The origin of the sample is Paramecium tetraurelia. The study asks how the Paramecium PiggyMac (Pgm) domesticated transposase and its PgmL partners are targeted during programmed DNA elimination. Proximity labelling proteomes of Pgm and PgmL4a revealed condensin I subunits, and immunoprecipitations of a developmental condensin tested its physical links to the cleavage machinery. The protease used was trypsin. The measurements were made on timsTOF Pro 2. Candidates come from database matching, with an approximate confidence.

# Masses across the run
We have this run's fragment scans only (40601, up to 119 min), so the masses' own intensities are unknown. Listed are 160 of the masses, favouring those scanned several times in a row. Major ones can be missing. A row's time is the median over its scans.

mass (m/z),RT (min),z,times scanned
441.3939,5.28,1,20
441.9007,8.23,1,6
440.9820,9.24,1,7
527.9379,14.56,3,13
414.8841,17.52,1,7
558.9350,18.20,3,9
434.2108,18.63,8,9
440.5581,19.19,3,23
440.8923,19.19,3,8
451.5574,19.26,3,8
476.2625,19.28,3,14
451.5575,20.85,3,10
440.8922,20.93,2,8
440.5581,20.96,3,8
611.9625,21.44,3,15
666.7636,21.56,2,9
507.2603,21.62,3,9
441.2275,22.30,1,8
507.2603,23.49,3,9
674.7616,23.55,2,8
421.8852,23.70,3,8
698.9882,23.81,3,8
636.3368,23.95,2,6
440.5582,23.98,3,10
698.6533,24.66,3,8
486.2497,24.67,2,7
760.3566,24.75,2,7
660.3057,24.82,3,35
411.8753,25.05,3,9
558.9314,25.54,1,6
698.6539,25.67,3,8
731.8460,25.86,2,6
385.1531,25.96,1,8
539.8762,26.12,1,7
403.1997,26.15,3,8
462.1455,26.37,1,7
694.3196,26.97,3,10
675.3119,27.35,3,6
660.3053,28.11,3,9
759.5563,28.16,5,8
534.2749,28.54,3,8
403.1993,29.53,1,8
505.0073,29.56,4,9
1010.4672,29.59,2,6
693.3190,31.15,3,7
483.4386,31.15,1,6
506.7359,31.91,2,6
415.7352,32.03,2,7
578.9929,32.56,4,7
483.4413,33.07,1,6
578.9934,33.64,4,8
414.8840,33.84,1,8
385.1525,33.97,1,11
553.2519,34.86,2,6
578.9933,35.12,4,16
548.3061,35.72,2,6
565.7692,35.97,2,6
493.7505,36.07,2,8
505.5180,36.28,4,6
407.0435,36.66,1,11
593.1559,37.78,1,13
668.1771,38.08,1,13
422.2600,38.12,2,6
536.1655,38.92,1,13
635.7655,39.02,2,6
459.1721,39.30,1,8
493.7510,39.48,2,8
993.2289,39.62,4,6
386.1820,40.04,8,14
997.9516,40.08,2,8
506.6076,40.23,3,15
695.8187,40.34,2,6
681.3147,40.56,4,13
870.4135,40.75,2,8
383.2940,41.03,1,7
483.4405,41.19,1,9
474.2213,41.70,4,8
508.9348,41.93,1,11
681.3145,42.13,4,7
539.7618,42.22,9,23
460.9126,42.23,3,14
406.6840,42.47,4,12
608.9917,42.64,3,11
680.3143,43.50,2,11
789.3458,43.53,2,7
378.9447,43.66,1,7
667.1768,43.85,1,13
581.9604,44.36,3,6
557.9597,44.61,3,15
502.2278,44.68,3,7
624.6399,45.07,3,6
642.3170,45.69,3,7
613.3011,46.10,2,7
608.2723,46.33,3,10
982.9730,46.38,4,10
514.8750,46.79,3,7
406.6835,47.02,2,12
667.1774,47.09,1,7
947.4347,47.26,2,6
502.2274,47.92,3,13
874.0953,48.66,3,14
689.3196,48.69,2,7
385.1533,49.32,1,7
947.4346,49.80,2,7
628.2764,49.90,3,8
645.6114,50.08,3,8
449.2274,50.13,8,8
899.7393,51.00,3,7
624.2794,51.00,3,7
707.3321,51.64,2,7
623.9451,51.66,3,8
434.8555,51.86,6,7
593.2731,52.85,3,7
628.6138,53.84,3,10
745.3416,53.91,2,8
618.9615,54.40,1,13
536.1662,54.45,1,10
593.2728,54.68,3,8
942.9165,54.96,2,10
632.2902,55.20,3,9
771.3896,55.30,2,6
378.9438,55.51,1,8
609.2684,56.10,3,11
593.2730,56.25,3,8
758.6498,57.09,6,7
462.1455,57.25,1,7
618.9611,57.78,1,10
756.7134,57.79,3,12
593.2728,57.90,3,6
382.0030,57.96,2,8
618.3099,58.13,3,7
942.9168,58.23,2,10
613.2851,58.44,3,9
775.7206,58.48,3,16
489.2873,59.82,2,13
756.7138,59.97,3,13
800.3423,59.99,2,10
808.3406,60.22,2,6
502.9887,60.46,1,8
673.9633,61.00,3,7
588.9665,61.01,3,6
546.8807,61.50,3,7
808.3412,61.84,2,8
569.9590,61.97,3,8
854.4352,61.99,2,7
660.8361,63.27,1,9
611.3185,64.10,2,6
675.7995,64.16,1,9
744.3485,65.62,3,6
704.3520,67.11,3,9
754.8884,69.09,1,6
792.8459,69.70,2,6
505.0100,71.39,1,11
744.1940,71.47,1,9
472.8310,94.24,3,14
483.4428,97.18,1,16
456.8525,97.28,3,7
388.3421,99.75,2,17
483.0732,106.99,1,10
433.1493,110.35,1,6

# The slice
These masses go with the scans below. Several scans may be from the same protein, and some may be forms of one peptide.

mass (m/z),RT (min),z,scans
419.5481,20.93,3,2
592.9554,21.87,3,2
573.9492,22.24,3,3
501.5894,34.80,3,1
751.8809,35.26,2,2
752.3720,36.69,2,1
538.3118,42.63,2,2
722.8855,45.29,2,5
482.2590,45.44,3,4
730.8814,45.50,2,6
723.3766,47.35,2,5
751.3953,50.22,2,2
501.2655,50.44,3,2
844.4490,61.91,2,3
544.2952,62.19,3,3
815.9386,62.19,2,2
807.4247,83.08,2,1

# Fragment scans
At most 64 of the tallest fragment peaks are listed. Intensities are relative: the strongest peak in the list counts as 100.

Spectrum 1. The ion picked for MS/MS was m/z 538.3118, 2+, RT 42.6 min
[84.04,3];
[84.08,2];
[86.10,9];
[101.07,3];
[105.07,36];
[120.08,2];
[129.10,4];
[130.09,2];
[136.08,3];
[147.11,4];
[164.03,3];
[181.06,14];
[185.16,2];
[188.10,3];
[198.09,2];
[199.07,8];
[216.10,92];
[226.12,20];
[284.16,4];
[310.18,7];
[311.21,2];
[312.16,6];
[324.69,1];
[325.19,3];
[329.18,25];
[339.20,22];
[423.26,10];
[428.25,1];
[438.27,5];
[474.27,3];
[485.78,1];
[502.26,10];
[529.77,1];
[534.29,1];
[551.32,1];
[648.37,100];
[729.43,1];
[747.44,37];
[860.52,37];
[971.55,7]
What each peak is: y1 (147.11) | y2 (310.18) | y3 (423.26) | y5 (648.37) | y5++ (324.69) | y6 (747.44) | y7 (860.52) | b2 (216.10) | b3 (329.18) | b4 (428.25) | y1-H2O (129.10) | y1-NH3 (130.09) | y4-NH3 (534.29) | y8-NH3 (971.55) | b2-H2O (198.09) | b2-NH3 (199.07) | b3-NH3 (312.16) | a2 (188.10) | PQ internal (226.12) | VPQ internal (325.19) | PQI internal (339.20) | QIVP internal (438.27) | PQIY internal (502.26) | immonium Q-NH3 (84.04) | immonium K-NH3 (84.08) | immonium L/I (86.10) | immonium Q (101.07) | immonium Y (136.08)
Interpretation: SQIVPQIYK [very strong]

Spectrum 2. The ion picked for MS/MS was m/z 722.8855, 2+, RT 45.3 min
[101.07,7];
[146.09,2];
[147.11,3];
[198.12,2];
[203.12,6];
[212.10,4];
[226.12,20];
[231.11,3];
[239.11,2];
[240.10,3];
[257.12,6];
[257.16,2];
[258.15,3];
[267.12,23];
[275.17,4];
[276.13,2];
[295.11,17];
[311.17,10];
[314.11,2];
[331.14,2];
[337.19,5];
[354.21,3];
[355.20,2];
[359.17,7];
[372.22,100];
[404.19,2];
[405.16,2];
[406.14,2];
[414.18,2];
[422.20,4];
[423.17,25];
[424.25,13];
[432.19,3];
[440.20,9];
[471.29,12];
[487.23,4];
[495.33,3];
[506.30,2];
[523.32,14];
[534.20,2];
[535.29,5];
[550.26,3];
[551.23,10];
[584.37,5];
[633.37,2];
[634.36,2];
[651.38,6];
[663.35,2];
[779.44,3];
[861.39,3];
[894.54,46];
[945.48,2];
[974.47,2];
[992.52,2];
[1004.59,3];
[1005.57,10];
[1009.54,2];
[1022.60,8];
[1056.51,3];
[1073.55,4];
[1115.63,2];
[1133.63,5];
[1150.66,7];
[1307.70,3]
What each peak is: y1 (147.11) | y2 (275.17) | y3 (372.22) | y4 (471.29) | y5 (584.37) | y8 (894.54) | y9 (1022.60) | y10 (1150.66) | b2 (295.11) | b3 (423.17) | b4 (551.23) | b7 (861.39) | b8 (974.47) | b9 (1073.55) | y2-H2O (257.16) | y2-NH3 (258.15) | y3-H2O (354.21) | y3-NH3 (355.20) | y9-NH3 (1005.57) | y10-NH3 (1133.63) | b2-CH4SO (231.11) | b3-CH4SO (359.17) | b3-H2O (405.16) | b3-NH3 (406.14) | b4-CH4SO (487.23) | b4-NH3 (534.20) | b9-CH4SO (1009.54) | b9-NH3 (1056.51) | a2 (267.12) | QP-CO internal (198.12) | PN internal (212.10) | QP internal (226.12) | QQ internal (257.12) | FQ internal (276.13) | PNV internal (311.17) | FQQ internal (404.19) | PNVL internal (424.25) | PNVLV internal (523.32) | immonium Q (101.07)
Interpretation: M[+15.9949]FQQPNVLVPQK [very strong]

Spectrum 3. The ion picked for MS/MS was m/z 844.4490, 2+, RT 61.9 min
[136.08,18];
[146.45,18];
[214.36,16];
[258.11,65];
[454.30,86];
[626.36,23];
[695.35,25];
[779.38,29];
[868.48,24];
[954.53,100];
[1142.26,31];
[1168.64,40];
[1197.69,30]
What each peak is: y4 (454.30) | y5 (626.36) | y8 (954.53) | y10 (1168.64) | b2 (258.11) | immonium Y (136.08)
Interpretation: QEVYTLSQID[+57.0215]PPIK [weak]

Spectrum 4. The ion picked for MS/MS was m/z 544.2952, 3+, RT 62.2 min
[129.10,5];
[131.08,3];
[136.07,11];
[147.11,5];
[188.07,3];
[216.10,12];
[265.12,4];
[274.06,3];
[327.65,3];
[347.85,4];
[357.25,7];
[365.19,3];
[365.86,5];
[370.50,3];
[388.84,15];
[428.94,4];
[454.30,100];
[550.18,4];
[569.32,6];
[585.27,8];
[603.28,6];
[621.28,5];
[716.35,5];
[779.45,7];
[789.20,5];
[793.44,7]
What each peak is: y1 (147.11) | y3 (357.25) | y4 (454.30) | y5 (569.32) | b5 (621.28) | y1-H2O (129.10) | y7-NH3 (793.44) | b5-H2O (603.28) | b6-H2O (716.35) | SQ internal (216.10) | YT internal (265.12) | immonium Y (136.07)
Interpretation: QEVYTLSQIDPPIK [strong]

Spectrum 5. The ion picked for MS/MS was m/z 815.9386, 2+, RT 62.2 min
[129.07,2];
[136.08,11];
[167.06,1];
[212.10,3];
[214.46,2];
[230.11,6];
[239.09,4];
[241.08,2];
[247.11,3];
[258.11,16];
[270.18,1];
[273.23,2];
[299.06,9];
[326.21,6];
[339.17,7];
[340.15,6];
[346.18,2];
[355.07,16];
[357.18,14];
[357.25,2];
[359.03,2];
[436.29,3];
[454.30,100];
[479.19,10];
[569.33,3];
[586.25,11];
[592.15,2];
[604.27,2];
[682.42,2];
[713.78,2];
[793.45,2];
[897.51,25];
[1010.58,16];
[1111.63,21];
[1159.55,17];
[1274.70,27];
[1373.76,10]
Same neutral mass as scan 4, at another charge and at about the same time. Recurring here: that scan's y3, y4 and y5.
What each peak is: y3 (357.25) | y4 (454.30) | y5 (569.33) | y8 (897.51) | y9 (1010.58) | y10 (1111.63) | y11 (1274.70) | y12 (1373.76) | b2 (258.11) | b3 (357.18) | y4-H2O (436.29) | y7-NH3 (793.45) | b2-NH3 (241.08) | b3-H2O (339.17) | b3-NH3 (340.15) | b10-H2O (1159.55) | a2 (230.11) | immonium Y (136.08)
Interpretation: QEVYTLSQIDPPIK [very strong]

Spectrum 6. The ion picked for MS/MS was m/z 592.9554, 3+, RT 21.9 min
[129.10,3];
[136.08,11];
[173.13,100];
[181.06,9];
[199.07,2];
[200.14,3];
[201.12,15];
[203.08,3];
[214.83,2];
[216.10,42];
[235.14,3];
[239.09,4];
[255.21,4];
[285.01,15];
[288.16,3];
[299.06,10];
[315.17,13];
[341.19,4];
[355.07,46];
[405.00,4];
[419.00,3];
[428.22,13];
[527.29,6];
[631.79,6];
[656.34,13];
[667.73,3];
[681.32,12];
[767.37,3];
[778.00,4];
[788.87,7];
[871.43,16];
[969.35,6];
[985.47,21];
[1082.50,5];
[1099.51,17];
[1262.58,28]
What each peak is: y2 (341.19) | y3 (428.22) | y4 (527.29) | y5 (656.34) | y7 (871.43) | y8 (985.47) | y9 (1099.51) | y10 (1262.58) | y10++ (631.79) | y11++ (681.32) | y13++ (788.87) | b2 (201.12) | b3 (288.16) | y1-H2O (129.10) | y6-NH3 (767.37) | a2 (173.13) | SQ internal (216.10) | SQV internal (315.17) | immonium Y (136.08)
Interpretation: SISQVYNNSQEVSH[+57.0215]K [moderate]

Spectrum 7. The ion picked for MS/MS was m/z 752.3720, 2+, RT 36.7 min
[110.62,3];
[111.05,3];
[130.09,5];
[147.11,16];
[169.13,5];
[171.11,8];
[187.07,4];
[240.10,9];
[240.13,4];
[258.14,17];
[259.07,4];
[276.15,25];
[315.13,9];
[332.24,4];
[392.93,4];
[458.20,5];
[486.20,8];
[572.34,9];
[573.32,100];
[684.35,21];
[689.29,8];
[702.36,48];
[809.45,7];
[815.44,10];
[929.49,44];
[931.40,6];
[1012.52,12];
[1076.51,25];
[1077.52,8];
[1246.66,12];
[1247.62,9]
What each peak is: y1 (147.11) | y2 (276.15) | y5 (573.32) | y6 (702.36) | y7 (815.44) | y8 (929.49) | b2 (171.11) | b6 (689.29) | y1-NH3 (130.09) | y2-H2O (258.14) | y6-H2O (684.35) | y9-CH4SO (1012.52) | GE internal (187.07) | GEQ internal (315.13)
Interpretation: IGEQM[+15.9949]NIEPSIQ[+0.9840]K [very strong]

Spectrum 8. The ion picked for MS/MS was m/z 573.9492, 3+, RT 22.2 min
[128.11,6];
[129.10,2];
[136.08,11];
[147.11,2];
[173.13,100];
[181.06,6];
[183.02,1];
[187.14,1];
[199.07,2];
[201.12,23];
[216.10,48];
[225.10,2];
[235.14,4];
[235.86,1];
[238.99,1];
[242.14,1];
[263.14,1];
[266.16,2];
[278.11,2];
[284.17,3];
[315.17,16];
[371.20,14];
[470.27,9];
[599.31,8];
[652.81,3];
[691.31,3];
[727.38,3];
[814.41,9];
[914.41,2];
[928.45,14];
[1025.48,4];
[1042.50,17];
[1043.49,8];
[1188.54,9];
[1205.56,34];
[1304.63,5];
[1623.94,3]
What each peak is: y1 (147.11) | y2 (284.17) | y3 (371.20) | y4 (470.27) | y5 (599.31) | y6 (727.38) | y7 (814.41) | y8 (928.45) | y9 (1042.50) | y10 (1205.56) | y11 (1304.63) | y11++ (652.81) | b2 (201.12) | y1-H2O (129.10) | y2-H2O (266.16) | y10-NH3 (1188.54) | a2 (173.13) | SQ internal (216.10) | SH internal (225.10) | VY-CO internal (235.14) | VY internal (263.14) | YN internal (278.11) | SQV internal (315.17) | immonium Y (136.08)
Interpretation: SISQVYNNSQEVSHK [very strong]

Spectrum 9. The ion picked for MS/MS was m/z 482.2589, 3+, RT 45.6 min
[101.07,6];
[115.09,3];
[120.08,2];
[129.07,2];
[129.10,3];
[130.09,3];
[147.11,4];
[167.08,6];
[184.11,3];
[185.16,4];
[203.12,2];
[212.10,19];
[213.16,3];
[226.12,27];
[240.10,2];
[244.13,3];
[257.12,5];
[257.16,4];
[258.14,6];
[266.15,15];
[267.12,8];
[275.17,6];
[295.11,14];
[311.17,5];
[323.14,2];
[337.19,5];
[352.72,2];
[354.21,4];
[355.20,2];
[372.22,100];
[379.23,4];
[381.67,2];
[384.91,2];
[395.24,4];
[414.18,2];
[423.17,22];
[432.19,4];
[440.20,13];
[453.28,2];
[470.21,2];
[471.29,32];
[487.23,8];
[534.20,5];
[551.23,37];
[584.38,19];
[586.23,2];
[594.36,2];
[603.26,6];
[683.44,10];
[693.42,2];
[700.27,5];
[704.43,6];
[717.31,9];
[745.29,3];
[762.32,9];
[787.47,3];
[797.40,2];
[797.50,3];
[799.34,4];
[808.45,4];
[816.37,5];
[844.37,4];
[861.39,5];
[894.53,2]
Same neutral mass as scan 2, in a different charge state and at about the same time. The peaks in common include scan 2's b4, b7, y1, y2, y3, y4, y5 and y8.
What each peak is: y1 (147.11) | y2 (275.17) | y3 (372.22) | y4 (471.29) | y5 (584.38) | y6 (683.44) | y8 (894.53) | b2 (295.11) | b3 (423.17) | b4 (551.23) | b6 (762.32) | b7 (861.39) | y1-H2O (129.10) | y1-NH3 (130.09) | y2-H2O (257.16) | y2-NH3 (258.14) | y3-H2O (354.21) | y3-NH3 (355.20) | y4-H2O (453.28) | b4-CH4SO (487.23) | b4-NH3 (534.20) | b6-NH3 (745.29) | b7-CH4SO (797.40) | b7-NH3 (844.37) | a2 (267.12) | PN-CO internal (184.11) | VL-CO internal (185.16) | PN internal (212.10) | VL internal (213.16) | QP internal (226.12) | QQ internal (257.12) | PNV internal (311.17) | immonium Q (101.07) | immonium F (120.08)
Interpretation: M[+15.9949]FQQPNVLVPQK [very strong]

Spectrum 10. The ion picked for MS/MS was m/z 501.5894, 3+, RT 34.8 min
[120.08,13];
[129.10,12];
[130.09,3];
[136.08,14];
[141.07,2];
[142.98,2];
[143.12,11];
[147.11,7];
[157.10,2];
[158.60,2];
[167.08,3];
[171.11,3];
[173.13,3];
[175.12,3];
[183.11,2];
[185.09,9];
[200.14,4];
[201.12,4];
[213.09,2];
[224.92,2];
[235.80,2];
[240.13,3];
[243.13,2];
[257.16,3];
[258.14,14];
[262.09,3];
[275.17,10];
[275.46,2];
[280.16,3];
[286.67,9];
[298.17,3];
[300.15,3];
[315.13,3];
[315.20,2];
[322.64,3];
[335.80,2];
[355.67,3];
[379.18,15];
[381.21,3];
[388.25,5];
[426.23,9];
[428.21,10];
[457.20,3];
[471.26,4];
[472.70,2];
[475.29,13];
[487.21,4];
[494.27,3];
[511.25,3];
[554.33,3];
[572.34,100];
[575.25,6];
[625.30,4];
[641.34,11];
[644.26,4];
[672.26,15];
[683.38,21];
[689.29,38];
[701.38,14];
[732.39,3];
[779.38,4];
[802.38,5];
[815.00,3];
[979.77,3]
Against scan 7, this peptide measures about 0.98 Da lighter. The peaks in common include that scan's b2, b6 and y1. Shifted by that mass: scan 7's y2 to 275.17, y5 to 572.34, y6 to 701.38.
What each peak is: y1 (147.11) | y2 (275.17) | y3 (388.25) | y4 (475.29) | y5 (572.34) | y5++ (286.67) | y6 (701.38) | b2 (171.11) | b3 (300.15) | b4 (428.21) | b5 (575.25) | b6 (689.29) | b7 (802.38) | y1-H2O (129.10) | y1-NH3 (130.09) | y2-H2O (257.16) | y2-NH3 (258.14) | y5-H2O (554.33) | y6-H2O (683.38) | b5-CH4SO (511.25) | b6-NH3 (672.26) | a2 (143.12) | PS-CO internal (157.10) | PS-H2O internal (167.08) | SI-CO internal (173.13) | SI-H2O internal (183.11) | PS internal (185.09) | SI internal (201.12) | IE internal (243.13) | M[+15.9949]N internal (262.09) | PSI-H2O internal (280.16) | PSI internal (298.17) | GEQ internal (315.13) | PSIQ internal (426.23)
Interpretation: IGEQM[+15.9949]NIEPSIQK [very strong]

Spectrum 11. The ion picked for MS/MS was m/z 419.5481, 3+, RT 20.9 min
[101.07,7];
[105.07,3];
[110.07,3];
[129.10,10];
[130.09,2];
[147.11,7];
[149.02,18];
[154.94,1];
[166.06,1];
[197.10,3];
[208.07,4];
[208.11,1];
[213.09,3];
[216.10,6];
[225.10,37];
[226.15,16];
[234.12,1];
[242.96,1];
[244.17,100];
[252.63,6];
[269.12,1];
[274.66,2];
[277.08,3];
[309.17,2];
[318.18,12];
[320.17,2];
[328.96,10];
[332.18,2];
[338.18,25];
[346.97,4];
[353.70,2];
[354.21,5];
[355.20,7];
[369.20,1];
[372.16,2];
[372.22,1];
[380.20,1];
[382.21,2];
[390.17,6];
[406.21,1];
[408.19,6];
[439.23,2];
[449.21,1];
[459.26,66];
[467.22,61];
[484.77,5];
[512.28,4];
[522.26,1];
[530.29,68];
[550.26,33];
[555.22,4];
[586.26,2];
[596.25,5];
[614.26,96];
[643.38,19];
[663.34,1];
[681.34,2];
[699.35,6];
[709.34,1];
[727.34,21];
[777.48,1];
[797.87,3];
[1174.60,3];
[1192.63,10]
What each peak is: y1 (147.11) | y2 (244.17) | y3 (372.22) | y4 (459.26) | y5 (530.29) | y6 (643.38) | b2 (225.10) | b3 (338.18) | b4 (467.22) | b4++ (234.12) | b5 (614.26) | b6 (727.34) | y1-H2O (129.10) | y1-NH3 (130.09) | y2-H2O (226.15) | y3-H2O (354.21) | y3-NH3 (355.20) | y5-H2O (512.28) | b3-H2O (320.17) | b4-H2O (449.21) | b5-CH4SO (550.26) | b5-H2O (596.25) | b6-CH4SO (663.34) | b6-H2O (709.34) | a2 (197.10) | a4 (439.23) | a5 (586.26) | a6 (699.35) | SQ internal (216.10) | EM[+15.9949] internal (277.08) | IEM[+15.9949]-H2O internal (372.16) | HIE internal (380.20) | IEM[+15.9949] internal (390.17) | immonium Q (101.07) | immonium H (110.07)
Interpretation: SHIEM[+15.9949]LASQPK [very strong]

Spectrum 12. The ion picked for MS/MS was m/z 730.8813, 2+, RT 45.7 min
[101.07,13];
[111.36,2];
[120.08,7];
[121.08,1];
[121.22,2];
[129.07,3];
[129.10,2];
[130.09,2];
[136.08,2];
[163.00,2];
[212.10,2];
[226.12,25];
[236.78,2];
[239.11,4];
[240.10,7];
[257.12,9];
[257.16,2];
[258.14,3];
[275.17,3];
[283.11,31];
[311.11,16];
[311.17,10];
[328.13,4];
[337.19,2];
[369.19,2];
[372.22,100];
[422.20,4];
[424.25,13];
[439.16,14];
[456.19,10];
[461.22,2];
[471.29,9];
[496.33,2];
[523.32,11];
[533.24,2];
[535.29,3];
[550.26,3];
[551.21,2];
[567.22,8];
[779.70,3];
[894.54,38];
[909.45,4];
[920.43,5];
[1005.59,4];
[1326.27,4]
Relative to scan 2, this peptide measures about 15.99 Da heavier. The peaks in common include that scan's y2, y3, y4 and y8. Moved by the same mass: that scan's b2 to 311.11, b3 to 439.16, b4 to 567.22.
What each peak is: y2 (275.17) | y3 (372.22) | y4 (471.29) | y8 (894.54) | b2 (311.11) | b3 (439.16) | b4 (567.22) | y1-H2O (129.10) | y1-NH3 (130.09) | y2-H2O (257.16) | y2-NH3 (258.14) | a2 (283.11) | PN internal (212.10) | QP internal (226.12) | QQ internal (257.12) | PNV internal (311.17) | PNVL internal (424.25) | PNVLV internal (523.32) | immonium Q (101.07) | immonium F (120.08)
Interpretation: M[+31.9898]FQQPNVLVPQK [strong]

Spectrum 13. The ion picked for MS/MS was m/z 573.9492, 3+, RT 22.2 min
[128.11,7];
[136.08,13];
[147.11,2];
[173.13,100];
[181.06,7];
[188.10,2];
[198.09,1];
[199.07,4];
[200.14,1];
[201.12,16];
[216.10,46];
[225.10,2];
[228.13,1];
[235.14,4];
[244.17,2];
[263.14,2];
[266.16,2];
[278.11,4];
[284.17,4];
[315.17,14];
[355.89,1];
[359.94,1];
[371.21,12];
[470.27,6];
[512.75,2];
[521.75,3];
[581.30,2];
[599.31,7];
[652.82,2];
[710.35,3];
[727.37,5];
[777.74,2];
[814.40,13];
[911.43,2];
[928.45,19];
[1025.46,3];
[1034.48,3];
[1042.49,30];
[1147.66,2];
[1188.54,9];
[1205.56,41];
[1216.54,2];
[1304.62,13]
Same precursor as scan 8 and at about the same time. The peaks in common include that scan's y5, y6, y7, y8, y9, y10, y11 and y11++.
What each peak is: y1 (147.11) | y2 (284.17) | y3 (371.21) | y4 (470.27) | y5 (599.31) | y6 (727.37) | y7 (814.40) | y8 (928.45) | y9 (1042.49) | y9++ (521.75) | y10 (1205.56) | y11 (1304.62) | y11++ (652.82) | b2 (201.12) | y2-H2O (266.16) | y5-H2O (581.30) | y6-NH3 (710.35) | y8-NH3 (911.43) | y9-NH3 (1025.46) | y9-H2O++ (512.75) | y10-NH3 (1188.54) | a2 (173.13) | SQ-CO internal (188.10) | SQ-H2O internal (198.09) | QV-CO internal (200.14) | SQ internal (216.10) | SH internal (225.10) | QV internal (228.13) | VY-CO internal (235.14) | VY internal (263.14) | YN internal (278.11) | SQV internal (315.17) | immonium Y (136.08)
Interpretation: SISQVYNNSQEVSHK [very strong]

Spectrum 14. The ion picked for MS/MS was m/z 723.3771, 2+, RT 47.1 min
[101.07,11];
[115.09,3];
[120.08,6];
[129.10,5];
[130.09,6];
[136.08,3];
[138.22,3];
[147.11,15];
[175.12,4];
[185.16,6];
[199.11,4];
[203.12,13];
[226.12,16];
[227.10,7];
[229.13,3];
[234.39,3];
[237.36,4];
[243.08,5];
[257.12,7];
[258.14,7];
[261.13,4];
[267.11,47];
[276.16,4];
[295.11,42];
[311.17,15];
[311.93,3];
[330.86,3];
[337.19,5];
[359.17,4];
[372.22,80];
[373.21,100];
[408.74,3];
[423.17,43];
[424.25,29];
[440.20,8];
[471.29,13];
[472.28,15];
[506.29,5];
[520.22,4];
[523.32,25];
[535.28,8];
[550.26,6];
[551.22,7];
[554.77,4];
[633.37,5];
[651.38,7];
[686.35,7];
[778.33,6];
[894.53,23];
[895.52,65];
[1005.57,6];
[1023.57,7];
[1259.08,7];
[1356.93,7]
Relative to scan 2, this peptide measures about 0.98 Da heavier. Shared peaks include that scan's b2, b3, b4 and y1. Shifted by that mass: that scan's y2 to 276.16, y3 to 373.21, y4 to 472.28, y8 to 895.52, y9 to 1023.57.
What each peak is: y1 (147.11) | y2 (276.16) | y3 (373.21) | y4 (472.28) | y8 (895.52) | y9 (1023.57) | b2 (295.11) | b3 (423.17) | b4 (551.22) | y1-H2O (129.10) | y1-NH3 (130.09) | y2-H2O (258.14) | b3-CH4SO (359.17) | a2 (267.11) | PQ[+0.9840]-CO internal (199.11) | QP internal (226.12) | PQ[+0.9840] internal (227.10) | QQ-CO internal (229.13) | QQ internal (257.12) | PNV internal (311.17) | PNVL internal (424.25) | PNVLV internal (523.32) | immonium Q (101.07) | immonium F (120.08)
Interpretation: M[+15.9949]FQQPNVLVPQ[+0.9840]K [moderate] / M[+15.9949]FQQPN[+0.9840]VLVPQK [very weak]
The doubt is over which residue is modified.

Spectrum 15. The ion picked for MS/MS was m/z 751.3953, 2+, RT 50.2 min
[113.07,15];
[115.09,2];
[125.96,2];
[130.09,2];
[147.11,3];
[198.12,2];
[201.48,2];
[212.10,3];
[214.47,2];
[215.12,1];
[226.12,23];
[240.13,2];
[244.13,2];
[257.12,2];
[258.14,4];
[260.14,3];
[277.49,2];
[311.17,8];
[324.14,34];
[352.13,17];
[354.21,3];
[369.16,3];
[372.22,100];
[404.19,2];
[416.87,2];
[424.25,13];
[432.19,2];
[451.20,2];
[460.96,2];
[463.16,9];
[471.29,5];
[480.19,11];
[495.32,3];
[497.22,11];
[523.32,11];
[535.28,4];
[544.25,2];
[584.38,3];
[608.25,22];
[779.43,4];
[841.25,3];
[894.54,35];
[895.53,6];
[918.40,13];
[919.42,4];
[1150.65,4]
Compared with scan 2, the neutral mass is about 57.02 Da heavier. The peaks in common include that scan's y1, y3, y4, y5, y8 and y10. Shifted by that mass: scan 2's b2 to 352.13, b3 to 480.19, b4 to 608.25, b7 to 918.40.
What each peak is: y1 (147.11) | y3 (372.22) | y4 (471.29) | y5 (584.38) | y8 (894.54) | y10 (1150.65) | b2 (352.13) | b3 (480.19) | b4 (608.25) | b7 (918.40) | y1-NH3 (130.09) | y2-NH3 (258.14) | y3-H2O (354.21) | b3-NH3 (463.16) | b4-CH4SO (544.25) | a2 (324.14) | QP-CO internal (198.12) | PN internal (212.10) | QP internal (226.12) | QQ internal (257.12) | PNV internal (311.17) | FQQ internal (404.19) | PNVL internal (424.25) | PNVLV internal (523.32)
Interpretation: [+57.0215]-M[+15.9949]FQQPNVLVPQK [moderate]

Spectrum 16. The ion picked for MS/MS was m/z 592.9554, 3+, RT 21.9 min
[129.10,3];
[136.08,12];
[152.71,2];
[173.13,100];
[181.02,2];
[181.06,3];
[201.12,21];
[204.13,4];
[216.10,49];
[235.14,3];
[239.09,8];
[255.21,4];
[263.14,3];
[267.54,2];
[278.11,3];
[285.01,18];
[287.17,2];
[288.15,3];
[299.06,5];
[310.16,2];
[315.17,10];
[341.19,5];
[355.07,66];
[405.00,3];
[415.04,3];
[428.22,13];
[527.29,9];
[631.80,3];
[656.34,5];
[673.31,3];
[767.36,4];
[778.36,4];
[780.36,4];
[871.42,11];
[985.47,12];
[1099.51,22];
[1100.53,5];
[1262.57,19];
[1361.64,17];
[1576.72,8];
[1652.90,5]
Relative to scan 8, this peptide measures about 57.02 Da heavier. Recurring here: scan 8's b2. Moved by the same mass: that scan's y2 to 341.19, y3 to 428.22, y4 to 527.29, y5 to 656.34, y7 to 871.42.
What each peak is: y2 (341.19) | y3 (428.22) | y4 (527.29) | y5 (656.34) | y7 (871.42) | y8 (985.47) | y9 (1099.51) | y10 (1262.57) | y10++ (631.80) | y11 (1361.64) | y13 (1576.72) | b2 (201.12) | b3 (288.15) | y1-H2O (129.10) | y6-NH3 (767.36) | y13-NH3++ (780.36) | a2 (173.13) | SQ internal (216.10) | VY-CO internal (235.14) | VY internal (263.14) | YN internal (278.11) | SQV internal (315.17) | immonium Y (136.08)
Interpretation: SISQVYNNSQEVSH[+57.0215]K [moderate]

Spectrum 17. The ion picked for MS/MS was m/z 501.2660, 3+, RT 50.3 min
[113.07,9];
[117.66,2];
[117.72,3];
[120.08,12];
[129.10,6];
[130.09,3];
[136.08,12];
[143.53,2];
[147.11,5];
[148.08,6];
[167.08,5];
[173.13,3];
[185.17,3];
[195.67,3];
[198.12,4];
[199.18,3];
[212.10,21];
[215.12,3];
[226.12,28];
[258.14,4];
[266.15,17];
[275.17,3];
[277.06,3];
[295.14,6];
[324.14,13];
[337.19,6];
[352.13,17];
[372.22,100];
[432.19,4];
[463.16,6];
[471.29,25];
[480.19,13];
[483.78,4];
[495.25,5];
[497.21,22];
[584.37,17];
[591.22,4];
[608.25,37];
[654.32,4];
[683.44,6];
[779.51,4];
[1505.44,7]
Compared with scan 2, this peptide measures about 57.02 Da heavier. Shared peaks include scan 2's y1, y2, y3, y4 and y5. Moved by the same mass: that scan's b2 to 352.13, b3 to 480.19, b4 to 608.25.
What each peak is: y1 (147.11) | y2 (275.17) | y3 (372.22) | y4 (471.29) | y5 (584.37) | y6 (683.44) | b2 (352.13) | b3 (480.19) | b4 (608.25) | y1-H2O (129.10) | y1-NH3 (130.09) | y2-NH3 (258.14) | b3-NH3 (463.16) | b4-NH3 (591.22) | a2 (324.14) | QP-CO internal (198.12) | PN internal (212.10) | QP internal (226.12) | immonium F (120.08)
Interpretation: [+57.0215]-M[+15.9949]FQQPNVLVPQK [moderate]

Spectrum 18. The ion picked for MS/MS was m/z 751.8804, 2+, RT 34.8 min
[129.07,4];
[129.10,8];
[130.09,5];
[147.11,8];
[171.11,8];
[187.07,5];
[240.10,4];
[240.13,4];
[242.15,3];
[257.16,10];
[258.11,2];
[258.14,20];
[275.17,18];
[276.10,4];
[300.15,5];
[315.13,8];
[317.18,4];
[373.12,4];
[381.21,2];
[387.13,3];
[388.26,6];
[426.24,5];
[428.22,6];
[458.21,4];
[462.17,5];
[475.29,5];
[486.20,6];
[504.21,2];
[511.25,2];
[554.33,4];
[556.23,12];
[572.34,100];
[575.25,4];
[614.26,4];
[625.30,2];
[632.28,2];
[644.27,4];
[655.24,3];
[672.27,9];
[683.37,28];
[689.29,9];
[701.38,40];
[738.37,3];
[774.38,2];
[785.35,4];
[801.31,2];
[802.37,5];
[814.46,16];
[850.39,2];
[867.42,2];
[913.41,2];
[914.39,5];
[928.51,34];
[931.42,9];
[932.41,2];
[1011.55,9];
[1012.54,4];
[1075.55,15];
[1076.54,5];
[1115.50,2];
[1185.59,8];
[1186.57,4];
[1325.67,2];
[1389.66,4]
The same neutral mass as scan 10, at another charge and at about the same time. Shared peaks include that scan's b6, b7, y1, y2, y3, y4, y5 and y6.
What each peak is: y1 (147.11) | y2 (275.17) | y3 (388.26) | y4 (475.29) | y5 (572.34) | y6 (701.38) | y7 (814.46) | y8 (928.51) | y9 (1075.55) | y12 (1389.66) | b2 (171.11) | b3 (300.15) | b4 (428.22) | b5 (575.25) | b6 (689.29) | b7 (802.37) | b8 (931.42) | b10 (1115.50) | y1-H2O (129.10) | y1-NH3 (130.09) | y2-H2O (257.16) | y2-NH3 (258.14) | y5-H2O (554.33) | y6-H2O (683.37) | y9-CH4SO (1011.55) | y10-H2O (1185.59) | y10-NH3 (1186.57) | y12-CH4SO (1325.67) | b5-CH4SO (511.25) | b6-CH4SO (625.30) | b6-NH3 (672.27) | b7-CH4SO (738.37) | b7-NH3 (785.35) | b8-CH4SO (867.42) | b8-H2O (913.41) | b8-NH3 (914.39) | a7 (774.38) | GE internal (187.07) | EQ-H2O internal (240.10) | IQ internal (242.15) | EQ internal (258.11) | QM[+15.9949] internal (276.10) | GEQ internal (315.13) | PSIQ internal (426.24) | GEQM[+15.9949] internal (462.17) | M[+15.9949]NIE internal (504.21)
Interpretation: IGEQM[+15.9949]NIEPSIQK [very strong]

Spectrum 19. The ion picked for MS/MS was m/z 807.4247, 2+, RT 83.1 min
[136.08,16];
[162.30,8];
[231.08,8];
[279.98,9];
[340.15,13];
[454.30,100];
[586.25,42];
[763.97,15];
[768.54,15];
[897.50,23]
Against scan 5, this peptide measures about 17.03 Da lighter. Shared peaks include scan 5's y4 and y8. Shifted by that mass: that scan's b3 to 340.15.
What each peak is: y4 (454.30) | y8 (897.50) | b3 (340.15) | b5-H2O (586.25) | immonium Y (136.08)
Interpretation: [-17.0265]-QEVYTLSQIDPPIK [weak]

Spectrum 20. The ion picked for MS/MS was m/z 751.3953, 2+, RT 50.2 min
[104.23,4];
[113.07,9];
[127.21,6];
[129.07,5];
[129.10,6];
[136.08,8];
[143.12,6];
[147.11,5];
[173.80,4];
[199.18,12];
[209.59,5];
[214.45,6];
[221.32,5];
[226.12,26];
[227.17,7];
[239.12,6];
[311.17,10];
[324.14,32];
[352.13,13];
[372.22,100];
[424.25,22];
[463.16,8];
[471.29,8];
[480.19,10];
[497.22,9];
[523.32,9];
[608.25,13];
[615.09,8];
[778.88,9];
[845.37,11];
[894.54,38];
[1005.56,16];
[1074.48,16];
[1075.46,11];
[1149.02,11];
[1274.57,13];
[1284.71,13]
Compared with scan 2, the neutral mass is about 57.02 Da heavier. The peaks in common include scan 2's y1, y3, y4 and y8. Shifted by that mass: that scan's b2 to 352.13, b3 to 480.19, b4 to 608.25.
What each peak is: y1 (147.11) | y3 (372.22) | y4 (471.29) | y8 (894.54) | b2 (352.13) | b3 (480.19) | b4 (608.25) | y1-H2O (129.10) | y9-NH3 (1005.56) | b3-NH3 (463.16) | a2 (324.14) | QP internal (226.12) | PNV internal (311.17) | PNVL internal (424.25) | PNVLV internal (523.32)
Interpretation: [+57.0215]-M[+15.9949]FQQPNVLVPQK [moderate]

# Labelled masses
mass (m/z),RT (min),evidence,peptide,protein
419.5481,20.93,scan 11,SHIEM[+15.9949]LASQPK,PiggyBac transposable element-derived protein domain-containing protein (A0D1N4)
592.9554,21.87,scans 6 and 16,SISQVYNNSQEVSH[+57.0215]K (uncertain),"PiggyBac transposable element-derived protein domain-containing protein (A0D1N4), if the peptide is right"
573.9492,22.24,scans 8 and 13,SISQVYNNSQEVSHK,PiggyBac transposable element-derived protein domain-containing protein (A0D1N4)
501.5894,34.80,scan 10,IGEQM[+15.9949]NIEPSIQK,PiggyBac transposable element-derived protein domain-containing protein (A0D1N4)
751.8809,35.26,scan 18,IGEQM[+15.9949]NIEPSIQK,PiggyBac transposable element-derived protein domain-containing protein (A0D1N4)
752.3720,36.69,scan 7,IGEQM[+15.9949]NIEPSIQ[+0.9840]K,PiggyBac transposable element-derived protein domain-containing protein (A0D1N4)
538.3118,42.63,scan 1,SQIVPQIYK,PiggyBac transposable element-derived protein domain-containing protein (A0D1N4)
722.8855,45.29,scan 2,M[+15.9949]FQQPNVLVPQK,PiggyBac transposable element-derived protein domain-containing protein (A0D1N4)
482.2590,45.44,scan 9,M[+15.9949]FQQPNVLVPQK,PiggyBac transposable element-derived protein domain-containing protein (A0D1N4)
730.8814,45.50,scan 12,M[+31.9898]FQQPNVLVPQK,PiggyBac transposable element-derived protein domain-containing protein (A0D1N4)
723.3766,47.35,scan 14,M[+15.9949]FQQPNVLVPQ[+0.9840]K (site uncertain),PiggyBac transposable element-derived protein domain-containing protein (A0D1N4)
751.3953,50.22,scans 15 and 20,[+57.0215]-M[+15.9949]FQQPNVLVPQK (uncertain),"PiggyBac transposable element-derived protein domain-containing protein (A0D1N4), if the peptide is right"
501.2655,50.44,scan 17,[+57.0215]-M[+15.9949]FQQPNVLVPQK (uncertain),"PiggyBac transposable element-derived protein domain-containing protein (A0D1N4), if the peptide is right"
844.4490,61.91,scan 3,QEVYTLSQID[+57.0215]PPIK (only a guess),"PiggyBac transposable element-derived protein domain-containing protein (A0D1N4), if the peptide is right"
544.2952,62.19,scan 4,QEVYTLSQIDPPIK,PiggyBac transposable element-derived protein domain-containing protein (A0D1N4)
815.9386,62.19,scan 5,QEVYTLSQIDPPIK,PiggyBac transposable element-derived protein domain-containing protein (A0D1N4)
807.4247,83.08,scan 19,[-17.0265]-QEVYTLSQIDPPIK (uncertain),"PiggyBac transposable element-derived protein domain-containing protein (A0D1N4), if the peptide is right"

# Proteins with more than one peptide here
- Scans 1, 2, 4, 5, 7, 8, 9, 10, 11, 12, 13, 14 and 18: 6 peptides of PiggyBac transposable element-derived protein domain-containing protein (GSPATT00012475001, A0D1N4). These scans cover residues 916-926, 999-1010, 1016-1029, 1037-1060 and 1063-1075 of its 1085 residues. Scans 3, 6, 15, 16, 17, 19 and 20 may belong here too.